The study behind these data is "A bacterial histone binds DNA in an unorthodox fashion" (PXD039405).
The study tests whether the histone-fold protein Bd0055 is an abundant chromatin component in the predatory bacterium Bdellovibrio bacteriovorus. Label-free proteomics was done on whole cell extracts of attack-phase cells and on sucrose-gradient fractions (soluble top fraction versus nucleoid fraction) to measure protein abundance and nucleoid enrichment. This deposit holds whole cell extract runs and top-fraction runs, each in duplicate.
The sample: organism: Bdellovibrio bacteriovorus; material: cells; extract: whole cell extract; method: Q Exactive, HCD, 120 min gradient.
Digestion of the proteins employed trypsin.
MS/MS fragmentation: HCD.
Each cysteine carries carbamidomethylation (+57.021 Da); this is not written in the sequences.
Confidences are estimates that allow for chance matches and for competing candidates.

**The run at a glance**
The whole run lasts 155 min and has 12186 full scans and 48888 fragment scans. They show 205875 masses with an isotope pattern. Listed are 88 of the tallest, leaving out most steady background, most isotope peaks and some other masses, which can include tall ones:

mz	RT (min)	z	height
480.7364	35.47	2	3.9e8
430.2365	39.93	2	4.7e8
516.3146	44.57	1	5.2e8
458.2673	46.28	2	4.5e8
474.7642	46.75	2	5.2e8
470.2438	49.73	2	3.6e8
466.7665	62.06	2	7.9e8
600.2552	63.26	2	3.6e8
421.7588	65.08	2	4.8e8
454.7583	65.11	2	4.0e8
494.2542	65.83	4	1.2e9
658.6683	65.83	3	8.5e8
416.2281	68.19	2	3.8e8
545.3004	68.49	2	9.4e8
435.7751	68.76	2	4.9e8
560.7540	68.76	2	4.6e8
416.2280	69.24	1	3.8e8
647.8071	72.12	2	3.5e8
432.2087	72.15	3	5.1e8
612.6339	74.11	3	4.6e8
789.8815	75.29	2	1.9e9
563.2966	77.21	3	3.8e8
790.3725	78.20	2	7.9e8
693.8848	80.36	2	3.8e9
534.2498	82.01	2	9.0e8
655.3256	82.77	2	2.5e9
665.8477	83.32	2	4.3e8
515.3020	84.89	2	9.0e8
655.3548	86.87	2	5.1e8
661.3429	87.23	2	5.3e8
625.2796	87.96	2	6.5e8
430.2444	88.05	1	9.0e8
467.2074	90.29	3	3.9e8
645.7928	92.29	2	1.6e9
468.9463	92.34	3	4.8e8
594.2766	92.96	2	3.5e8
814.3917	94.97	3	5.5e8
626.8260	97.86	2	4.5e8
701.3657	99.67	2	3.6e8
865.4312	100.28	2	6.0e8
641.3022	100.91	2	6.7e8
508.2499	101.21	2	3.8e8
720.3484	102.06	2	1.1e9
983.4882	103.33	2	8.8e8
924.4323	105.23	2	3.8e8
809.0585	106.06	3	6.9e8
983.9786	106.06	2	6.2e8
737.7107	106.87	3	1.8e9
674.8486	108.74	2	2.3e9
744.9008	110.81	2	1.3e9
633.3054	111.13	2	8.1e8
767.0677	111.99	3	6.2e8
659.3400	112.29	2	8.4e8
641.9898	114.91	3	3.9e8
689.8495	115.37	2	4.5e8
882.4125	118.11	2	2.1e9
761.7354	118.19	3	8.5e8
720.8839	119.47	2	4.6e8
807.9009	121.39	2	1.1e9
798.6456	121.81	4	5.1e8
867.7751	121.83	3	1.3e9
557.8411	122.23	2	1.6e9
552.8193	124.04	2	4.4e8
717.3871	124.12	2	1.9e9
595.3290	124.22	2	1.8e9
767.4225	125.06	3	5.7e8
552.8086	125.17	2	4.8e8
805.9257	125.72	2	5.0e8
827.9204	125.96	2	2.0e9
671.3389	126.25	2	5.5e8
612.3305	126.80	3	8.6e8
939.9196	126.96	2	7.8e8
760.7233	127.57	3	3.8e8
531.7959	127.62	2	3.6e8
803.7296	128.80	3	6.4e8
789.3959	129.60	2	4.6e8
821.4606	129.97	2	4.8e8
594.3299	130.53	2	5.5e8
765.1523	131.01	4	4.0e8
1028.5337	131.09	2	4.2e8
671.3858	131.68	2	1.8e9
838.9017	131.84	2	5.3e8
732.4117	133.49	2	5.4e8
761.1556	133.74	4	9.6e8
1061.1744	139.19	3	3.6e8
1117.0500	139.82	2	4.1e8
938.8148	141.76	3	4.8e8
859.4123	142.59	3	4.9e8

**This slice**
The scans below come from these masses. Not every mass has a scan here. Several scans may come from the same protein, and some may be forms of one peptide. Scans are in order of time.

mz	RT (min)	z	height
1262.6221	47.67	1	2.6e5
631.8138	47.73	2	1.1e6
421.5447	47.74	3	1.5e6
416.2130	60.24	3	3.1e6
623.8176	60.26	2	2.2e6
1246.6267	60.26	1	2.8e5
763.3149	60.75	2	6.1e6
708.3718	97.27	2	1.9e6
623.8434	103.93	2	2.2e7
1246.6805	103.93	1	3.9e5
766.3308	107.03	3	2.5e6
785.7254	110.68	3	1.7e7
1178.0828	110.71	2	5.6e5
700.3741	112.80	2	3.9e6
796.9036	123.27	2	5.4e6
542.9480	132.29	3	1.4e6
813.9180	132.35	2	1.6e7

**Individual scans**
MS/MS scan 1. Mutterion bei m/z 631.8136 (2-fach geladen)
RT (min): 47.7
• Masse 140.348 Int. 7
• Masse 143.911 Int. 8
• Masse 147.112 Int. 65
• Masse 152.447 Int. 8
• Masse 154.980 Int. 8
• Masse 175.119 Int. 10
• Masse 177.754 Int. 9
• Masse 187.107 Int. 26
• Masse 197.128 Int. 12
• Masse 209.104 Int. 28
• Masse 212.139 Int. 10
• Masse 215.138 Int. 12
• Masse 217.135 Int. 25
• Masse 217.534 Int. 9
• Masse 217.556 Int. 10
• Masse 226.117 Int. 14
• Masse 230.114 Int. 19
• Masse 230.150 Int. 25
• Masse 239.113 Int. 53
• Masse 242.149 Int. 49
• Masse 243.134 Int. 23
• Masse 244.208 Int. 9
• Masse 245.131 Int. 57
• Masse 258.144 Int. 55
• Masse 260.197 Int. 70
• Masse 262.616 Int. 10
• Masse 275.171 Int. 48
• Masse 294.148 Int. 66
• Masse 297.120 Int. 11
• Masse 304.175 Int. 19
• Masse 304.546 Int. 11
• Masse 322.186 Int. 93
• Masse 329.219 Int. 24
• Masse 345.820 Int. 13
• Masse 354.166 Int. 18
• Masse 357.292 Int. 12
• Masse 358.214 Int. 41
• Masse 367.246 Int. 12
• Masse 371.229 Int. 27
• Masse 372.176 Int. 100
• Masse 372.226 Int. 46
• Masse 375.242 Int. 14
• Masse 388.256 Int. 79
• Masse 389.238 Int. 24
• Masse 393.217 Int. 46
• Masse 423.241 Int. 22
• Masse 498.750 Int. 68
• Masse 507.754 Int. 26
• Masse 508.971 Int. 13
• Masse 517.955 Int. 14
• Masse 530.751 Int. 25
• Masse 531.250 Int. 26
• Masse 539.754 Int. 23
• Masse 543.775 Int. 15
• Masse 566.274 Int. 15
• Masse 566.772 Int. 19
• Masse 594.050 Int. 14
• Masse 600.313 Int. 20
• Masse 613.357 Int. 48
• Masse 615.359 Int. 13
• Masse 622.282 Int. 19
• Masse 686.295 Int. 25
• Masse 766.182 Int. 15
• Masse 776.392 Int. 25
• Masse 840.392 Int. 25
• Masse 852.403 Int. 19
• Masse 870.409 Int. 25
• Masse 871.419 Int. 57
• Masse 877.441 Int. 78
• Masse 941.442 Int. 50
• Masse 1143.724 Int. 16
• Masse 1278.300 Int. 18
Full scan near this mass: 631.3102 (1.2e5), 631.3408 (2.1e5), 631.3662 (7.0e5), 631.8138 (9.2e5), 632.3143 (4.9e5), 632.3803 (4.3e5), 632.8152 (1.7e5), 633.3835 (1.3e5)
Annotation:
- 147.112: y1
- 294.148: y2
- 393.217: y3
- 622.282: y5
- 840.392: y7
- 941.442: y8
- 539.754: y9++
- 322.186: b3
- 423.241: b4
- 870.409: b8
- 230.150: y2-CH4SO
- 329.219: y3-CH4SO
- 776.392: y7-CH4SO
- 877.441: y8-CH4SO
- 507.754: y9-CH4SO++
- 530.751: y9-H2O++
- 566.274: y10-H2O++
- 304.175: b3-H2O
- 852.403: b8-H2O
- 531.250: y9-H2O++ M+1
- 566.772: y10-H2O++ M+1
Assignment: IAHTFANDVM[Oxidation]K
Estimated confidence: high
Close rivals: nothing close
Source protein: Tol-Pal system protein TolB (tolB, Q6MRB2)

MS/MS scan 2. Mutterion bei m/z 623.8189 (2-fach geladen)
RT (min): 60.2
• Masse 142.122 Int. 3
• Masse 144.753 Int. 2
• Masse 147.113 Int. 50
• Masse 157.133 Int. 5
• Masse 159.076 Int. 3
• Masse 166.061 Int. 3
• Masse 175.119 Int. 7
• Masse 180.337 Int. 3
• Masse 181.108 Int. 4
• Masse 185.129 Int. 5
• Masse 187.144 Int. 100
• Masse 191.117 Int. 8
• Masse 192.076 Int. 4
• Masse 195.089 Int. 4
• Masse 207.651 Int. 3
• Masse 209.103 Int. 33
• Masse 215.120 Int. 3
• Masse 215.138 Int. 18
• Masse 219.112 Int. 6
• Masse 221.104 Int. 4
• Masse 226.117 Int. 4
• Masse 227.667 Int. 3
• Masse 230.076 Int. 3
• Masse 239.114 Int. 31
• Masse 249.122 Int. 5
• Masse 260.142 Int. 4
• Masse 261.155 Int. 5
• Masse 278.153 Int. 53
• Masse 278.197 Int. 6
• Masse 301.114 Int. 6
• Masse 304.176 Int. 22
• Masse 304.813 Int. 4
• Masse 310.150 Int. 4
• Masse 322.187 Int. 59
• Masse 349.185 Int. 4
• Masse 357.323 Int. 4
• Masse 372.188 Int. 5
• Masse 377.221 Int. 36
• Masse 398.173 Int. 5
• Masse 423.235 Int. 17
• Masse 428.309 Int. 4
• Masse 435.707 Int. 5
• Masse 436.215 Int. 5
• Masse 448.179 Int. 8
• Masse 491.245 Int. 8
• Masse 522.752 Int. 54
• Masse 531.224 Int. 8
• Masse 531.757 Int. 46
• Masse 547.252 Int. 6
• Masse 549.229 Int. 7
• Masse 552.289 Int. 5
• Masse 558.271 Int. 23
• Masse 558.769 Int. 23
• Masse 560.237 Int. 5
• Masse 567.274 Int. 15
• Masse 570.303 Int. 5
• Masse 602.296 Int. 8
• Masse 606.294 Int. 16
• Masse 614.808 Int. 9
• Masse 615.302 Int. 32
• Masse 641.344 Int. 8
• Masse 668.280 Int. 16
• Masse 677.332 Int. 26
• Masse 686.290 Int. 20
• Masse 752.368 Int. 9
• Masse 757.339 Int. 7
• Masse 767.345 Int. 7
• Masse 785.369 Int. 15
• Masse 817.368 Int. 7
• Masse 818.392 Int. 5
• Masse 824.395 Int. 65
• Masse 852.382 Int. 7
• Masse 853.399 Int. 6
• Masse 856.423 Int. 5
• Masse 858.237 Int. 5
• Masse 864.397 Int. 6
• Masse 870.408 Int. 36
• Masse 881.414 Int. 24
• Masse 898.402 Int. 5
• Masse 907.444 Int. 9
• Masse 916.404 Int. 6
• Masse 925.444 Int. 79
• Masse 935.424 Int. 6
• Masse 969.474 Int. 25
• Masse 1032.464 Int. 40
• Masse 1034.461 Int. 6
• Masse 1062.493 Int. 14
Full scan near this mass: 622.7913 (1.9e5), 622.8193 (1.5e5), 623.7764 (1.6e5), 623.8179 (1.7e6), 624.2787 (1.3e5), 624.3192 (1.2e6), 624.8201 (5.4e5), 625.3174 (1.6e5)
Compared with scan 1, this peptide measures about 15.99 Da lighter. Recurring here: scan 1's b3, b4, b8 and y1. Shifted by that mass: scan 1's y2 to 278.153, y3 to 377.221, y5 to 606.294, y7 to 824.395, y8 to 925.444.
Annotation:
- 147.113: y1
- 278.153: y2
- 377.221: y3
- 606.294: y5
- 677.332: y6
- 824.395: y7
- 925.444: y8
- 1062.493: y9
- 531.757: y9++
- 567.274: y10++
- 185.129: b2
- 322.187: b3
- 423.235: b4
- 570.303: b5
- 641.344: b6
- 870.408: b8
- 435.707: b8++
- 969.474: b9
- 260.142: y2-H2O
- 522.752: y9-H2O++
- 558.271: y10-H2O++
- 304.176: b3-H2O
- 552.289: b5-H2O
- 157.133: a2
- 614.808: parent-H2O++
- 615.302: parent-NH3++
- 181.108: AH-CO internal
- 191.117: FA-CO internal
- 209.103: AH internal
- 219.112: FA internal
- 221.104: HT-H2O internal
- 230.076: ND internal
- 239.114: HT internal
- 249.122: TF internal
- 301.114: AND internal
- 310.150: AHT internal
- 448.179: FAND internal
- 558.769: y10-H2O++ M+1
Assignment: IAHTFANDVMK
Estimated confidence: high
Close rivals: nothing close
Source protein: Tol-Pal system protein TolB (tolB, Q6MRB2)

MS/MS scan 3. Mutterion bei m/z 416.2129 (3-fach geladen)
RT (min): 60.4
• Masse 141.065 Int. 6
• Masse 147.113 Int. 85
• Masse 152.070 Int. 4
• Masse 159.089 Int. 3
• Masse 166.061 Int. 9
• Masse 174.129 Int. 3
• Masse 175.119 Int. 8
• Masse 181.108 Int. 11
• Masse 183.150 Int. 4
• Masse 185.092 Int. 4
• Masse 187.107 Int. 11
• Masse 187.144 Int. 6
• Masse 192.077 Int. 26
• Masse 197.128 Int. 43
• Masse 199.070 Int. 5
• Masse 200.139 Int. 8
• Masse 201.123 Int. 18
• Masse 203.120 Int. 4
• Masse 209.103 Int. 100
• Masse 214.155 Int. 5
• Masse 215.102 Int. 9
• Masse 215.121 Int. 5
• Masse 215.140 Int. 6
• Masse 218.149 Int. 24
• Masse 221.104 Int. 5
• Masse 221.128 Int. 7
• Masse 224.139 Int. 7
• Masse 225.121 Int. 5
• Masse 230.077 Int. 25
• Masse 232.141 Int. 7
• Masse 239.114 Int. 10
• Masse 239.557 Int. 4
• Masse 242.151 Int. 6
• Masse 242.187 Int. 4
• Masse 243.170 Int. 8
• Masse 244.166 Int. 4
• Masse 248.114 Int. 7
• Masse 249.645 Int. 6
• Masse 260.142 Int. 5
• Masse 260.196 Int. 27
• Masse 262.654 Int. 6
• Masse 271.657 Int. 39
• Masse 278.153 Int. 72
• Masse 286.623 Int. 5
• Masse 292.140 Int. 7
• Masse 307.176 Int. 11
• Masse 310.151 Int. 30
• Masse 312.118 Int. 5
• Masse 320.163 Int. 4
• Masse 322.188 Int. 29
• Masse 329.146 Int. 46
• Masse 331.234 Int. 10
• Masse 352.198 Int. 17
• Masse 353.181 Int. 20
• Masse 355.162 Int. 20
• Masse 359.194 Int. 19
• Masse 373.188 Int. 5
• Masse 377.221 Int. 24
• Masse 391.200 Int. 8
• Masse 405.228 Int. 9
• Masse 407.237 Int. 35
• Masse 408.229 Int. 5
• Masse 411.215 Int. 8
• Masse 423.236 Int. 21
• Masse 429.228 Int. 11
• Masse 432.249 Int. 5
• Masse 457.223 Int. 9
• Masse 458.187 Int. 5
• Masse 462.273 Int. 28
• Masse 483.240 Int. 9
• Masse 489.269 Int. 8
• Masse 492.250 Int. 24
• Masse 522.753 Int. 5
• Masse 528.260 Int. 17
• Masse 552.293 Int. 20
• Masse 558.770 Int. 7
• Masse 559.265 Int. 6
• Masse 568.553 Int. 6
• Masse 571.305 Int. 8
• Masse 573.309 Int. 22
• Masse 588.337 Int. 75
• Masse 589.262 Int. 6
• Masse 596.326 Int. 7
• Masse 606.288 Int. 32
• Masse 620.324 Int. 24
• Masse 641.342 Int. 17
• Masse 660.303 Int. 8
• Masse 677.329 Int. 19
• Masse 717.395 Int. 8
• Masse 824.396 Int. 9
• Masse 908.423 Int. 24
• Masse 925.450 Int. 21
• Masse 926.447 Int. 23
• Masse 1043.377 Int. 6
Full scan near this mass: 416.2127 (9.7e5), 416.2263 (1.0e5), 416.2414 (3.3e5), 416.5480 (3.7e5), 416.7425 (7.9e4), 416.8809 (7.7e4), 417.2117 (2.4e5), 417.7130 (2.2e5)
Same neutral mass as scan 2, in a different charge state and at about the same time. The peaks in common include scan 2's b6, y1, y2, y3, y5, y6, y7 and y8.
Annotation:
- 147.113: y1
- 278.153: y2
- 377.221: y3
- 492.250: y4
- 606.288: y5
- 677.329: y6
- 824.396: y7
- 925.450: y8
- 322.188: b3
- 423.236: b4
- 641.342: b6
- 260.142: y2-H2O
- 589.262: y5-NH3
- 660.303: y6-NH3
- 908.423: y8-NH3
- 522.753: y9-H2O++
- 405.228: b4-H2O
- 552.293: b5-H2O
- 292.140: AHT-H2O internal
- 310.151: AHT internal
- 320.163: TFA internal
- 329.146: NDV internal
- 457.223: AHTF internal
- 926.447: y8 M+1
Assignment: IAHTFANDVMK
Estimated confidence: high
Close rivals: nothing close
Source protein: Tol-Pal system protein TolB (tolB, Q6MRB2)

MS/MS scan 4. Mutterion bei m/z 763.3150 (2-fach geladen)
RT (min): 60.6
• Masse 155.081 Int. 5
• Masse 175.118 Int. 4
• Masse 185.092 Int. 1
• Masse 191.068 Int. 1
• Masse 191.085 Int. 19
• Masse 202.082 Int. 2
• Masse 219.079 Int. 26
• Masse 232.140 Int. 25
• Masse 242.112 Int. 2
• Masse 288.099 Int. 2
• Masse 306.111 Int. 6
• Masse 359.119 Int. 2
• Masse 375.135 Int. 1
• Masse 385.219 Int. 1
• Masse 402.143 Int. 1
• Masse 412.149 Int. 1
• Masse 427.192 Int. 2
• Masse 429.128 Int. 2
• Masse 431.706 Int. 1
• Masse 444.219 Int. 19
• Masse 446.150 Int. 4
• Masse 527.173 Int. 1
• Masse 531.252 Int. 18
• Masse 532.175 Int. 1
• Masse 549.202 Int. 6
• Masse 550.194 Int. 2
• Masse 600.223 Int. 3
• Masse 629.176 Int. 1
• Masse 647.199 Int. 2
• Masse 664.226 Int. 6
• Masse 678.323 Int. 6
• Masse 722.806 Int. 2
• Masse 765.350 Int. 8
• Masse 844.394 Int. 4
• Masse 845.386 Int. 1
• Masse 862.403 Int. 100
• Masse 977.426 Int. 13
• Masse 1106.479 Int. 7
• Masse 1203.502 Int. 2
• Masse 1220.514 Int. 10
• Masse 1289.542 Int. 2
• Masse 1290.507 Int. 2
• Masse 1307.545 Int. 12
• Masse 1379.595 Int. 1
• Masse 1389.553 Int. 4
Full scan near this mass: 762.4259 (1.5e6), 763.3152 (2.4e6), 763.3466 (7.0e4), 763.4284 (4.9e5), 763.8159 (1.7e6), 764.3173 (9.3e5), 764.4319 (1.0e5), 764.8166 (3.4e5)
Annotation:
- 175.118: y1
- 232.140: y2
- 444.219: y4
- 531.252: y5
- 678.323: y6
- 765.350: y7
- 862.403: y8
- 431.706: y8++
- 977.426: y9
- 1106.479: y10
- 1220.514: y11
- 1307.545: y12
- 219.079: b2
- 306.111: b3
- 549.202: b5
- 664.226: b6
- 427.192: y4-NH3
- 844.394: y8-H2O
- 845.386: y8-NH3
- 1203.502: y11-NH3
- 1289.542: y12-H2O
- 1290.507: y12-NH3
- 155.081: b2-CH4SO
- 242.112: b3-CH4SO
- 288.099: b3-H2O
- 402.143: b4-H2O
- 532.175: b5-NH3
- 600.223: b6-CH4SO
- 647.199: b6-NH3
- 191.085: a2
- 185.092: PS internal
- 202.082: SN internal
- 359.119: NED internal
- 446.150: SNED internal
Assignment: M[Oxidation]ASNEDPSFSPDGR
Estimated confidence: medium
Close rivals: MSSNEDPSFSPDGR [very low]
Source protein: Tol-Pal system protein TolB (tolB, Q6MRB2), if the peptide is right

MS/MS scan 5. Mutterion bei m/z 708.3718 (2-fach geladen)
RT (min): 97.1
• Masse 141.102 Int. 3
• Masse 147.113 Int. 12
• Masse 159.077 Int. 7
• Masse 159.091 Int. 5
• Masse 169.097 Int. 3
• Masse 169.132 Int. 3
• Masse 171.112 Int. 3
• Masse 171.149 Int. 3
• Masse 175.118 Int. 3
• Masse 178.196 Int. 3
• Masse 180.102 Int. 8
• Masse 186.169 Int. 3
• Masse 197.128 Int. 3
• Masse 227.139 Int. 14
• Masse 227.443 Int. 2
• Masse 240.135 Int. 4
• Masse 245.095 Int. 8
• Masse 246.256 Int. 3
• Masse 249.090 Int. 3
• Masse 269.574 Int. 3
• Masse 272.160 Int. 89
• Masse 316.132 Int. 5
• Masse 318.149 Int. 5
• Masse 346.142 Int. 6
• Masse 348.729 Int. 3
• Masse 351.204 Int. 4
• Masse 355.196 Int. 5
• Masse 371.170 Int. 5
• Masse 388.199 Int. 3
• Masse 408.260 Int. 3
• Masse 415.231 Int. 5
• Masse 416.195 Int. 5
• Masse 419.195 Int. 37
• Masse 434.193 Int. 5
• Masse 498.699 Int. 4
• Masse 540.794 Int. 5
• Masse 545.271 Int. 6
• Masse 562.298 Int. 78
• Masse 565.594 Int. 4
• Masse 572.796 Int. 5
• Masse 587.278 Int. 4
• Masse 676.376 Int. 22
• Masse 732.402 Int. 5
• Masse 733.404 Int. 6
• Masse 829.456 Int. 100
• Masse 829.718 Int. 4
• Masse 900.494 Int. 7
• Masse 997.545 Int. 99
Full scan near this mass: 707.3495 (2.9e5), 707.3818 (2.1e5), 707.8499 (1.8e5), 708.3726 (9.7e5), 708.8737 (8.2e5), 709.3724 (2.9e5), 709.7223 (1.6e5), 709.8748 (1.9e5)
Annotation:
- 147.113: y1
- 351.204: y3
- 562.298: y5
- 732.402: y7
- 829.456: y8
- 415.231: y8++
- 900.494: y9
- 997.545: y10
- 572.796: y11++
- 159.077: b2
- 272.160: b3
- 419.195: b4
- 545.271: y5-NH3
- 540.794: y11-CH4SO++
- 355.196: b4-CH4SO
- 141.102: PA-CO internal
- 169.097: PA internal
- 171.112: GL internal
- 245.095: M[Oxidation]P internal
- 316.132: M[Oxidation]PA internal
- 318.149: GLM[Oxidation] internal
- 416.195: PNGF internal
Assignment: TGLM[Oxidation]PAPGLPNGFK
Estimated confidence: high
Close rivals: nothing close
Source protein: Tol-Pal system protein TolB (tolB, Q6MRB2)

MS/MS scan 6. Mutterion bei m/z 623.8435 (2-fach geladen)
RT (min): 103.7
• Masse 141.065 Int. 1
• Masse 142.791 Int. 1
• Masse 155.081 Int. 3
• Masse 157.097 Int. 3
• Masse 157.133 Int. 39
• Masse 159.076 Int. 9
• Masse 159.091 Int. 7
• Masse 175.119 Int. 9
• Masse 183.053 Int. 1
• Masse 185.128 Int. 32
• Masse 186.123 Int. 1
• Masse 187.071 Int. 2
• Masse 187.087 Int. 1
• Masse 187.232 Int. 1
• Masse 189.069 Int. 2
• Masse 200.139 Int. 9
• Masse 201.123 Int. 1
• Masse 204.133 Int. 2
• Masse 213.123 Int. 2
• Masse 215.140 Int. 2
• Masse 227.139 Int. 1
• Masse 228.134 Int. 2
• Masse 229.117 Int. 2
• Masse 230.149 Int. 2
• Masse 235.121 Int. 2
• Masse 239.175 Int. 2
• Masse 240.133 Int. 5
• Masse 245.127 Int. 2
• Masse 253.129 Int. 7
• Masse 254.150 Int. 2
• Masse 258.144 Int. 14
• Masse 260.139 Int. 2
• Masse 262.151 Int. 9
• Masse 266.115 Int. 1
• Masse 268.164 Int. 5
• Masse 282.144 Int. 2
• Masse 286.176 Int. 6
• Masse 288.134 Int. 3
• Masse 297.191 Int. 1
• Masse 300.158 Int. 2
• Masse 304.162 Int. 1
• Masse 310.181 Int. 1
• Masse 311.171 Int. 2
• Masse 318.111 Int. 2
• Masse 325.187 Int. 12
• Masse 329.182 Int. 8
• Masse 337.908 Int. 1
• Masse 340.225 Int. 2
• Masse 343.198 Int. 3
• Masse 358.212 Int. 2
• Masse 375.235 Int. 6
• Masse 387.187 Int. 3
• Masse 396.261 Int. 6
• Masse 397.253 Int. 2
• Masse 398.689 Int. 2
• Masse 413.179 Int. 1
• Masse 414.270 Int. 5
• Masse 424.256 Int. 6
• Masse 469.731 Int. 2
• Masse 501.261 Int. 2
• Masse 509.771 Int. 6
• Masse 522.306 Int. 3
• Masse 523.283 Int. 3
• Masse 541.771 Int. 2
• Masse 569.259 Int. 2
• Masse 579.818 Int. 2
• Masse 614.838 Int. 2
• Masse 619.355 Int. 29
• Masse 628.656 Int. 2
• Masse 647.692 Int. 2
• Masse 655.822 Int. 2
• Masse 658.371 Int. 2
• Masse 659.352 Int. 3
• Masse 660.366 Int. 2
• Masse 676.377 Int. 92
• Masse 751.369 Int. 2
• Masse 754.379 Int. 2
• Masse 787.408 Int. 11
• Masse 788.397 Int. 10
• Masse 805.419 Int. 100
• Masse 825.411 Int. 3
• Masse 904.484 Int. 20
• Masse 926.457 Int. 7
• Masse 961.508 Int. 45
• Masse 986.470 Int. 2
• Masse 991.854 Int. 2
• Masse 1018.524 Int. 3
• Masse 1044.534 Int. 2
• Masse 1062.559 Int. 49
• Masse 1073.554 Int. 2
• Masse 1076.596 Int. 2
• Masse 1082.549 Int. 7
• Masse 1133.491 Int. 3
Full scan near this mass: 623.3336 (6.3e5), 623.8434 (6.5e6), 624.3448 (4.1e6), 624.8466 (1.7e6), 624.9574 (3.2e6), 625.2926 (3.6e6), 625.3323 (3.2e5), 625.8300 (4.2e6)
Annotation:
- 175.119: y1
- 262.151: y2
- 375.235: y3
- 522.306: y4
- 619.355: y5
- 676.377: y6
- 805.419: y7
- 904.484: y8
- 961.508: y9
- 1062.559: y10
- 185.128: b2
- 286.176: b3
- 343.198: b4
- 245.127: y2-NH3
- 358.212: y3-NH3
- 658.371: y6-H2O
- 659.352: y6-NH3
- 787.408: y7-H2O
- 788.397: y7-NH3
- 268.164: b3-H2O
- 325.187: b4-H2O
- 424.256: b5-H2O
- 157.133: a2
- 614.838: parent-H2O++
- 141.065: TG-H2O internal
- 155.081: GP internal
- 157.097: GV internal
- 159.076: TG internal
- 187.071: EG internal
- 201.123: LS internal
- 215.140: LT internal
- 229.117: VE internal
- 240.133: TGV-H2O internal
- 258.144: TGV internal
- 387.187: TGVE internal
Assignment: ALTGVEGPFLSR
Estimated confidence: high
Close rivals: nothing close
Source protein: Tol-Pal system protein TolB (tolB, Q6MRB2)

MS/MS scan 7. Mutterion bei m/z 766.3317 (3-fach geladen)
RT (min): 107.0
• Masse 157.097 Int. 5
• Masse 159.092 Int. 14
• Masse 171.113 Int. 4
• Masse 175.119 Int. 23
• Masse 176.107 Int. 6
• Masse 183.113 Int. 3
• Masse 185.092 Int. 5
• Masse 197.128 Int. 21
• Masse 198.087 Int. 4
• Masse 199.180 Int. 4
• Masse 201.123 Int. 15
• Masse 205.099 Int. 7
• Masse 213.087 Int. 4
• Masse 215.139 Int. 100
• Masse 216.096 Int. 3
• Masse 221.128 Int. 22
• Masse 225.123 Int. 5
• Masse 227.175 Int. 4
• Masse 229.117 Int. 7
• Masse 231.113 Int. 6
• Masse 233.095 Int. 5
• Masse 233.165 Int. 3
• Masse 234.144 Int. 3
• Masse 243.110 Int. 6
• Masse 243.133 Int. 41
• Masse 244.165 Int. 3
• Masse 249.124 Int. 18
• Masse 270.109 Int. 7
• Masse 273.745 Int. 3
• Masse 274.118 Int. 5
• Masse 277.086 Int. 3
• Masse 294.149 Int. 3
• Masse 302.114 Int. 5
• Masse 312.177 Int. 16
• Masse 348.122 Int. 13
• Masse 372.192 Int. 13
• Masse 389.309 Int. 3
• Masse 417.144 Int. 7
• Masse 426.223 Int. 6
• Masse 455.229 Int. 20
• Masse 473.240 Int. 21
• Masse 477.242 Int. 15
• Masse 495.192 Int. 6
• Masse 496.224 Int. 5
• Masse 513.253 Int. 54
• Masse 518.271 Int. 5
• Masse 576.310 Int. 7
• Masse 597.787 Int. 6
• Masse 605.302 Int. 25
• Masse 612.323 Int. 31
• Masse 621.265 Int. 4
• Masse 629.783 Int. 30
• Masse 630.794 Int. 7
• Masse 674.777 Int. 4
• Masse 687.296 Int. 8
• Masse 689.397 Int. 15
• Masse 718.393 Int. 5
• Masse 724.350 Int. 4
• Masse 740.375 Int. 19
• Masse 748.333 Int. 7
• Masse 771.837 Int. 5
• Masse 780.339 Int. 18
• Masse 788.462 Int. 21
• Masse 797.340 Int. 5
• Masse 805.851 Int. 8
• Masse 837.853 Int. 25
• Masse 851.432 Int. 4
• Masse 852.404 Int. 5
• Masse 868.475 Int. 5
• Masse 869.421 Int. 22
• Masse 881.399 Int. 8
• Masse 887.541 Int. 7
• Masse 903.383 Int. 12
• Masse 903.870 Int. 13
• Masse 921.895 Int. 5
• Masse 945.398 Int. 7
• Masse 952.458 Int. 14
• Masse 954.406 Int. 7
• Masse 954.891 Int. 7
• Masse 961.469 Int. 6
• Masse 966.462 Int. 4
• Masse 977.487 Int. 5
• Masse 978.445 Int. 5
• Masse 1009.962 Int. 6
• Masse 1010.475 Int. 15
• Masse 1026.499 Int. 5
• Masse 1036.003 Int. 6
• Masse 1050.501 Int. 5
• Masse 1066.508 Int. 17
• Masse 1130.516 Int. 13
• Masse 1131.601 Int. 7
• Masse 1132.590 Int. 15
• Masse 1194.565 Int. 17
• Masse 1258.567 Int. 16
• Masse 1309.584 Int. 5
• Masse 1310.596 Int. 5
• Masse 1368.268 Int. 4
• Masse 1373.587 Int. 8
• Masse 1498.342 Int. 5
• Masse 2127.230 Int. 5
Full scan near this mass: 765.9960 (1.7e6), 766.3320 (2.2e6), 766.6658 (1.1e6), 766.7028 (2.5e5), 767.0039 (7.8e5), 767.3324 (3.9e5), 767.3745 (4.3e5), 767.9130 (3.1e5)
Annotation:
- 175.119: y1
- 312.177: y2
- 426.223: y3
- 513.253: y4
- 612.323: y5
- 740.375: y6
- 869.421: y7
- 1130.516: y9
- 1258.567: y11
- 629.783: y11++
- 1373.587: y12
- 687.296: y12++
- 780.339: y13++
- 837.853: y14++
- 903.383: y15++
- 243.133: b2
- 205.099: y3-NH3++
- 496.224: y4-NH3
- 852.404: y7-NH3
- 952.458: y8-CH4SO
- 1066.508: y9-CH4SO
- 1194.565: y11-CH4SO
- 597.787: y11-CH4SO++
- 621.265: y11-NH3++
- 1309.584: y12-CH4SO
- 771.837: y13-NH3++
- 805.851: y14-CH4SO++
- 945.398: y16-NH3++
- 225.123: b2-H2O
- 372.192: b3-H2O
- 473.240: b4-H2O
- 215.139: a2
- 221.128: FT-CO internal
- 231.113: FT-H2O internal
- 233.095: TM internal
- 243.110: GAN internal
- 249.124: FT internal
- 274.118: DW-CO internal
- 277.086: M[Oxidation]E internal
- 302.114: DW internal
- 348.122: TMD internal
- 417.144: DWD internal
- 495.192: FTMD internal
- 159.092: imm W
- 1310.596: y12-CH4SO M+1
Assignment: EIFTMDWDGANM[Oxidation]EQVSNHR picked at isotope +1
Estimated confidence: high
Close rivals: nothing close
Source protein: Tol-Pal system protein TolB (tolB, Q6MRB2)

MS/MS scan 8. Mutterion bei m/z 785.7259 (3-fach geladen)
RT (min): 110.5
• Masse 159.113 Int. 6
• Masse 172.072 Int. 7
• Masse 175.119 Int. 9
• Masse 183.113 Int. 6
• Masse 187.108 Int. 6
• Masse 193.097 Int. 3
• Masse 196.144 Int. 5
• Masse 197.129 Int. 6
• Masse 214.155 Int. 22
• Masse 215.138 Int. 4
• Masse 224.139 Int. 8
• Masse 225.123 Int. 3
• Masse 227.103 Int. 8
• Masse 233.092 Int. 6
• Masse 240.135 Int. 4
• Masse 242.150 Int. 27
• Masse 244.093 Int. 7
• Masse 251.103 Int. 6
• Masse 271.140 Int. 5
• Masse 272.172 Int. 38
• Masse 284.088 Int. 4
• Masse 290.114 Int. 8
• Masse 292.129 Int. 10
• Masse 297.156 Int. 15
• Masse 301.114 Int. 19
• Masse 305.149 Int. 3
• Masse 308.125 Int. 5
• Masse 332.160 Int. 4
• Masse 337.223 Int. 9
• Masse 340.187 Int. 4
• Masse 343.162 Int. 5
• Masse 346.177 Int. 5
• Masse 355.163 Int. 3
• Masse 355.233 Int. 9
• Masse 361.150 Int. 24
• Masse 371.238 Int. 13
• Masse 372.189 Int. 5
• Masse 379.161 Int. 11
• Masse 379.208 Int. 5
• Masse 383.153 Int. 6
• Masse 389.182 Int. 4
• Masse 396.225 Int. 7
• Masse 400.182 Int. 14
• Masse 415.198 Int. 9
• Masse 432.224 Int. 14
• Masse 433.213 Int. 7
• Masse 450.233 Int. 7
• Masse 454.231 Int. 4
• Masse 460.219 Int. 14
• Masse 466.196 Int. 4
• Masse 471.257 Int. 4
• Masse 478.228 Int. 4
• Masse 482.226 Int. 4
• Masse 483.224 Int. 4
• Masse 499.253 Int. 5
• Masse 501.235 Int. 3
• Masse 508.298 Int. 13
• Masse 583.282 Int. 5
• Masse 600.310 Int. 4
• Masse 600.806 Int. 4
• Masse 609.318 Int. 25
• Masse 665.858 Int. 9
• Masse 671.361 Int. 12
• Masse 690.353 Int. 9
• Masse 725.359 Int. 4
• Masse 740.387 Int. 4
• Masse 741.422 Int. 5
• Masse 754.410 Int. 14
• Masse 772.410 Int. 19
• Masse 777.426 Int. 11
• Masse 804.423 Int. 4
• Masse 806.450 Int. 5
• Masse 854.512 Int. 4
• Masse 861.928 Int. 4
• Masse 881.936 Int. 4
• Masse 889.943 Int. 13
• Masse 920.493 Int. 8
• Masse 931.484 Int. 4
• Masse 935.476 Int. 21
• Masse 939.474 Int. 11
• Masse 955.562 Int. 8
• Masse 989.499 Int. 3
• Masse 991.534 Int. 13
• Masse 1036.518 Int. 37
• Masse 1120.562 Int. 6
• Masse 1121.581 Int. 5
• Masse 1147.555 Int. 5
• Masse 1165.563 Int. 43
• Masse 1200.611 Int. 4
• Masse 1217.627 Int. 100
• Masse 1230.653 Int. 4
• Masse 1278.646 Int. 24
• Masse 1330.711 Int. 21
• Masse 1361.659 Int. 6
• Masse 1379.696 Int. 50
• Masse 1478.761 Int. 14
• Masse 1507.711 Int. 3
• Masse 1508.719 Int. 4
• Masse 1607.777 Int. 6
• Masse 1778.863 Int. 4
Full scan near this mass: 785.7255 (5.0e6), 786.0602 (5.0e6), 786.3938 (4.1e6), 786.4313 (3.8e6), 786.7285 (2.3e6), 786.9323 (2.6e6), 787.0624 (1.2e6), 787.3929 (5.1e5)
Annotation:
- 175.119: y1
- 272.172: y2
- 371.238: y3
- 508.298: y4
- 671.361: y5
- 772.410: y6
- 935.476: y7
- 1036.518: y8
- 1165.563: y9
- 583.282: y9++
- 1278.646: y10
- 1379.696: y11
- 690.353: y11++
- 1478.761: y12
- 1778.863: y15
- 889.943: y15++
- 939.474: y16++
- 292.129: b3
- 379.161: b4
- 478.228: b5
- 1147.555: y9-H2O
- 361.150: b4-H2O
- 460.219: b5-H2O
- 450.233: a5
- 159.113: SV-CO internal
- 172.072: GN internal
- 187.108: SV internal
- 197.129: VP internal
- 215.138: TL internal
- 233.092: YS-H2O internal
- 244.093: NE internal
- 251.103: YS internal
- 271.140: VGN internal
- 290.114: GYS-H2O internal
- 301.114: GNE internal
- 308.125: GYS internal
- 343.162: NEV internal
- 400.182: VGNE internal
Assignment: AGYSVVGNEVTLETYTYHVPR
Estimated confidence: high
Close rivals: nothing close
Source protein: Tol-Pal system protein TolB (tolB, Q6MRB2)

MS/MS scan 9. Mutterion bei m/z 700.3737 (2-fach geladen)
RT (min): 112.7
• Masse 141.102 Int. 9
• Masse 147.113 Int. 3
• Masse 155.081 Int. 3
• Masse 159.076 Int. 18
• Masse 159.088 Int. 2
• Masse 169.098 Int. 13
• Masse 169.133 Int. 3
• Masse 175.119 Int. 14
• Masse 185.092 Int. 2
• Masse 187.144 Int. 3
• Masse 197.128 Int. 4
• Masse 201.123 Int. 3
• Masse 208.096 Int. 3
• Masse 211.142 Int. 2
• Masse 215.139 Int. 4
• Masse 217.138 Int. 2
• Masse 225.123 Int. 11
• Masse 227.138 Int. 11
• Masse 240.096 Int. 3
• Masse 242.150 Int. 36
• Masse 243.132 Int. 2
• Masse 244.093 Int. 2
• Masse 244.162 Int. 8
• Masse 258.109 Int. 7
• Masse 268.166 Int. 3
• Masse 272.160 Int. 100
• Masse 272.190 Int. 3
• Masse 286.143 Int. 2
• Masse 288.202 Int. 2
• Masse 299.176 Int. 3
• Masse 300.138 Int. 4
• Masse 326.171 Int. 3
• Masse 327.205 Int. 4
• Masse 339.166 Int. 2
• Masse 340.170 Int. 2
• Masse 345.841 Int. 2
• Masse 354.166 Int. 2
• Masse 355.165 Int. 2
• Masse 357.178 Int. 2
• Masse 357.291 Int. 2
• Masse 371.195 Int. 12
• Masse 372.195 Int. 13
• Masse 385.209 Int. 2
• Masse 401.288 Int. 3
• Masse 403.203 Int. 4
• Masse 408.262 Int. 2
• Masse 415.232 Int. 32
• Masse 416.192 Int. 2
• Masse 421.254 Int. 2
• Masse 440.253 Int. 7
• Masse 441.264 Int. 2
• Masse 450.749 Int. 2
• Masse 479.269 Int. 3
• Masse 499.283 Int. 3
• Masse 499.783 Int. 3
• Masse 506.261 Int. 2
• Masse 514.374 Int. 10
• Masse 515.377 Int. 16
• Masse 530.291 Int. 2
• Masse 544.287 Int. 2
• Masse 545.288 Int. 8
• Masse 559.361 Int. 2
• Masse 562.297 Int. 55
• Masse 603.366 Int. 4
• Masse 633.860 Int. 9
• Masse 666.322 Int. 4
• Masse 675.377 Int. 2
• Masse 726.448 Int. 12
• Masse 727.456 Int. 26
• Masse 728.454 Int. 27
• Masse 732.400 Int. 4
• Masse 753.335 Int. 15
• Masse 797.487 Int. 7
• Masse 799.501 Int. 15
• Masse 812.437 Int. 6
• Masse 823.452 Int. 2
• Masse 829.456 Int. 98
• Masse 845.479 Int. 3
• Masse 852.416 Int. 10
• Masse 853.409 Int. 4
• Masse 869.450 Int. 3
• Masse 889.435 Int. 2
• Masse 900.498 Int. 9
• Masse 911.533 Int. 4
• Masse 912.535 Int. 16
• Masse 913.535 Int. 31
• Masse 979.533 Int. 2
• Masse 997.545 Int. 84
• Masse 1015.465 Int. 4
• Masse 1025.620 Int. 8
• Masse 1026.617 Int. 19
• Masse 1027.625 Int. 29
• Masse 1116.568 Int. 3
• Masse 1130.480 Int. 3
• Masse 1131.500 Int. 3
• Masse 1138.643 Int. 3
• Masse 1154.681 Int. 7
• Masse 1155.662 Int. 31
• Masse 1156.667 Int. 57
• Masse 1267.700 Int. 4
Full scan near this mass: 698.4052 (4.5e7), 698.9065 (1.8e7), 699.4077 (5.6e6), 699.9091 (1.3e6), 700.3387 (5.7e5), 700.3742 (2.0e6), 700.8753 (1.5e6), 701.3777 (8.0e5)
Relative to scan 5, the neutral mass is about 16.00 Da lighter. The peaks in common include that scan's b3, y1, y5, y7, y8, y8++, y9 and y10. Shifted by that mass: that scan's b4 to 403.203.
Annotation:
- 147.113: y1
- 562.297: y5
- 675.377: y6
- 732.400: y7
- 829.456: y8
- 415.232: y8++
- 900.498: y9
- 450.749: y9++
- 997.545: y10
- 159.076: b2
- 272.160: b3
- 403.203: b4
- 244.162: a3
- 141.102: PA-CO internal
- 155.081: PG internal
- 169.098: PA internal
- 211.142: LP internal
- 268.166: PGL internal
- 300.138: MPA internal
- 416.192: PNGF internal
Assignment: TGLMPAPGLPNGFK
Estimated confidence: high
Close rivals: nothing close
Source protein: Tol-Pal system protein TolB (tolB, Q6MRB2)

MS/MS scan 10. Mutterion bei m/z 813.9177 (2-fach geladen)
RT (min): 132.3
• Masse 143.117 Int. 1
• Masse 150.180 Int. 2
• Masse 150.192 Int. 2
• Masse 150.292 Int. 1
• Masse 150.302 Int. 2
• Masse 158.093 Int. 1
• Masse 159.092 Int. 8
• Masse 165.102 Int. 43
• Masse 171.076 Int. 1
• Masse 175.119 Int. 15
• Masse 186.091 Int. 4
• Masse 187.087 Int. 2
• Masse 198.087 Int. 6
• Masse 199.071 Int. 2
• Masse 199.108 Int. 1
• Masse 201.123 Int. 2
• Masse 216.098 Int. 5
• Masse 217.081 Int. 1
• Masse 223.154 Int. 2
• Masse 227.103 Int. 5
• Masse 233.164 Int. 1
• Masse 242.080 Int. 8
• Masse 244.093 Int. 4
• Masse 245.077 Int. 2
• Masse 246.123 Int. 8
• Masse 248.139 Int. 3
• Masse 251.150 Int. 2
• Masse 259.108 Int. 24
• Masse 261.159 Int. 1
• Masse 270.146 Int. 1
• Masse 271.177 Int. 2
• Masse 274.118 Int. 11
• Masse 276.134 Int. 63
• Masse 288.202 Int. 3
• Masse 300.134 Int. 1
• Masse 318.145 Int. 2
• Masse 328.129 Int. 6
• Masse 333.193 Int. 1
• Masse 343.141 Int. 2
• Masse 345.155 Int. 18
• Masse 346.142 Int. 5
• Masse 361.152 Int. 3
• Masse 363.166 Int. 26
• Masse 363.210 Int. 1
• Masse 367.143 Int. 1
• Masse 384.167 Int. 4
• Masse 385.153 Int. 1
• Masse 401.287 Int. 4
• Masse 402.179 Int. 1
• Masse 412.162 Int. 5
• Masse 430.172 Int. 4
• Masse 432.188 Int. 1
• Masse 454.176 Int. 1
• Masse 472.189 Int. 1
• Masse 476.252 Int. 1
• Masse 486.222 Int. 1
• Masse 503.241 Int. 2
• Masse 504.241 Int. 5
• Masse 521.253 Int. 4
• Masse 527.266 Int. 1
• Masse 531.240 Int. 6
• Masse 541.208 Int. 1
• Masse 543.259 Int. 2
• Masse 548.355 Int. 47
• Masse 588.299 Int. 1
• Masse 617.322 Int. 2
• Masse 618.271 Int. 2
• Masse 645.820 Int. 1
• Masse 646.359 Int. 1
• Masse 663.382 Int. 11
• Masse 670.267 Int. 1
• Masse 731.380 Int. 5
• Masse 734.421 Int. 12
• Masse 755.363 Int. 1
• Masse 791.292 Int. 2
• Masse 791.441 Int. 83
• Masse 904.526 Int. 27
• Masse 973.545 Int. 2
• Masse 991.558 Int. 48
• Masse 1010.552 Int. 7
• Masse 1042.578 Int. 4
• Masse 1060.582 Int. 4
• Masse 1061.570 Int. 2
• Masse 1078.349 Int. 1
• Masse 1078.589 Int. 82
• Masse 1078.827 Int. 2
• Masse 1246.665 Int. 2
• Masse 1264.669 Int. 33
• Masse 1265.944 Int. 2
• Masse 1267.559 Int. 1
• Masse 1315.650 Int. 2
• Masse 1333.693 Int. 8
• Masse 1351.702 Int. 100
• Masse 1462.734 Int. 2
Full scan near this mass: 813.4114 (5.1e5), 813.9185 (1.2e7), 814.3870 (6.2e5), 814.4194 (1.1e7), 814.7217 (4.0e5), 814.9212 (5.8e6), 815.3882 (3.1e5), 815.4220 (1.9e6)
Annotation:
- 175.119: y1
- 288.202: y2
- 401.287: y3
- 548.355: y4
- 663.382: y5
- 734.421: y6
- 791.441: y7
- 904.526: y8
- 991.558: y9
- 1078.589: y10
- 1264.669: y11
- 1351.702: y12
- 276.134: b2
- 363.166: b3
- 158.093: y1-NH3
- 271.177: y2-NH3
- 646.359: y5-NH3
- 973.545: y9-H2O
- 1060.582: y10-H2O
- 1061.570: y10-NH3
- 1246.665: y11-H2O
- 1333.693: y12-H2O
- 1462.734: y13-NH3
- 731.380: y13-H2O++
- 259.108: b2-NH3
- 345.155: b3-H2O
- 346.142: b3-NH3
- 531.240: b4-H2O
- 618.271: b5-H2O
- 248.139: a2
- 198.087: QS-H2O internal
- 201.123: SI internal
- 216.098: QS internal
- 233.164: FL-CO internal
- 244.093: GAD internal
- 246.123: SW-CO internal
- 261.159: FL internal
- 274.118: SW internal
- 343.141: SWS-H2O internal
- 361.152: SWS internal
- 384.167: QSW-H2O internal
- 402.179: QSW internal
- 159.092: imm W
Assignment: FQSWSSIGADFLIR
Estimated confidence: high
Close rivals: nothing close
Source protein: Tol-Pal system protein TolB (tolB, Q6MRB2)

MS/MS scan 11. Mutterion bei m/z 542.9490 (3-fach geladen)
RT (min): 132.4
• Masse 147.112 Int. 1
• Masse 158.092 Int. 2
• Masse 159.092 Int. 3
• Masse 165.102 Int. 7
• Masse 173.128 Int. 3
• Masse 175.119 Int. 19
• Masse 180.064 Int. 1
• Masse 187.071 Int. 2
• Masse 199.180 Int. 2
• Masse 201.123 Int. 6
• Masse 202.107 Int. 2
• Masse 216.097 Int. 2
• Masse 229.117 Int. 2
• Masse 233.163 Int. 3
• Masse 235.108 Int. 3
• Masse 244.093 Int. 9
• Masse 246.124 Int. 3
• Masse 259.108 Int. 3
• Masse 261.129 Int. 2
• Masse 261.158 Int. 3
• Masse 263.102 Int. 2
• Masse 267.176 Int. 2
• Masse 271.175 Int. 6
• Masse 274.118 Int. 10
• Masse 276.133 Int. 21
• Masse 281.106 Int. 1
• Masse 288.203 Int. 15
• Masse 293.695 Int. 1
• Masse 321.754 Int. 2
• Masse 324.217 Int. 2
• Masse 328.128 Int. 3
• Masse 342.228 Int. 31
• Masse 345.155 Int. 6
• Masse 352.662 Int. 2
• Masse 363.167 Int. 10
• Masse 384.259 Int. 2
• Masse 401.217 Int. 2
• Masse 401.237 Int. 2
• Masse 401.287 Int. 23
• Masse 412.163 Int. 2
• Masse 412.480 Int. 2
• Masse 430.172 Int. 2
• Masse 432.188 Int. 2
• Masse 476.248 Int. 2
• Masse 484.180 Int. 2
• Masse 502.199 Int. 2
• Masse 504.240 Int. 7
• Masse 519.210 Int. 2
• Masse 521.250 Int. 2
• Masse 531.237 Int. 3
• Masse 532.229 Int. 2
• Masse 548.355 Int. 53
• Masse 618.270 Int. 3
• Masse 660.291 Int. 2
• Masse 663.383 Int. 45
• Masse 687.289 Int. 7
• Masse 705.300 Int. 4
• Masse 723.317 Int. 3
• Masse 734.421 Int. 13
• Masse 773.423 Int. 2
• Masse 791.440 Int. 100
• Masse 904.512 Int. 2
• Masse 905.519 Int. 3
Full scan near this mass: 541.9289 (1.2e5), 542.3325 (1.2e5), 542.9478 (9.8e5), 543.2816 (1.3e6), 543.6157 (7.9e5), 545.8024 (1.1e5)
The same neutral mass as scan 10, at another charge and at about the same time. The peaks in common include scan 10's b3, y1, y2, y3, y4, y5, y6 and y7.
Annotation:
- 175.119: y1
- 288.203: y2
- 401.287: y3
- 548.355: y4
- 663.383: y5
- 734.421: y6
- 791.440: y7
- 276.133: b2
- 363.167: b3
- 158.092: y1-NH3
- 271.175: y2-NH3
- 384.259: y3-NH3
- 259.108: b2-NH3
- 345.155: b3-H2O
- 531.237: b4-H2O
- 618.270: b5-H2O
- 705.300: b6-H2O
- 173.128: SI-CO internal
- 187.071: AD internal
- 201.123: SI internal
- 216.097: QS internal
- 233.163: FL-CO internal
- 235.108: DF-CO internal
- 244.093: GAD internal
- 246.124: SW-CO internal
- 261.158: FL internal
- 263.102: DF internal
- 274.118: SW internal
- 159.092: imm W
Assignment: FQSWSSIGADFLIR
Estimated confidence: high
Close rivals: nothing close
Source protein: Tol-Pal system protein TolB (tolB, Q6MRB2)

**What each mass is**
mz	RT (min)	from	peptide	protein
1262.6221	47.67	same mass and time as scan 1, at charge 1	IAHTFANDVM[Oxidation]K	tolB
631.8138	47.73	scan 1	IAHTFANDVM[Oxidation]K	tolB
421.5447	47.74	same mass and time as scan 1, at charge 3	IAHTFANDVM[Oxidation]K	tolB
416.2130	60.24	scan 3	IAHTFANDVMK	tolB
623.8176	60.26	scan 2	IAHTFANDVMK	tolB
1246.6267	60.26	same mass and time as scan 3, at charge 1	IAHTFANDVMK	tolB
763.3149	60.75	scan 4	M[Oxidation]ASNEDPSFSPDGR (uncertain)	tolB, if the peptide is right
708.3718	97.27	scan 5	TGLM[Oxidation]PAPGLPNGFK	tolB
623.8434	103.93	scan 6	ALTGVEGPFLSR	tolB
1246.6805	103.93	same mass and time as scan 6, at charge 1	ALTGVEGPFLSR	tolB
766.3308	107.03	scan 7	EIFTMDWDGANM[Oxidation]EQVSNHR picked at isotope +1	tolB
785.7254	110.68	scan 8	AGYSVVGNEVTLETYTYHVPR	tolB
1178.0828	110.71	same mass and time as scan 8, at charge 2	AGYSVVGNEVTLETYTYHVPR	tolB
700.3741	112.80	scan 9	TGLMPAPGLPNGFK	tolB
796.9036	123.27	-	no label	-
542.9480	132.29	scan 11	FQSWSSIGADFLIR	tolB
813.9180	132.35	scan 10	FQSWSSIGADFLIR	tolB

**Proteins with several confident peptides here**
- Scans 1, 2, 3, 5, 6, 7, 8, 9, 10 and 11: 6 peptides of Tol-Pal system protein TolB (tolB, Q6MRB2). These scans cover residues 94-142, 161-183 and 197-215 of its 461 residues. Scan 4 may belong here too.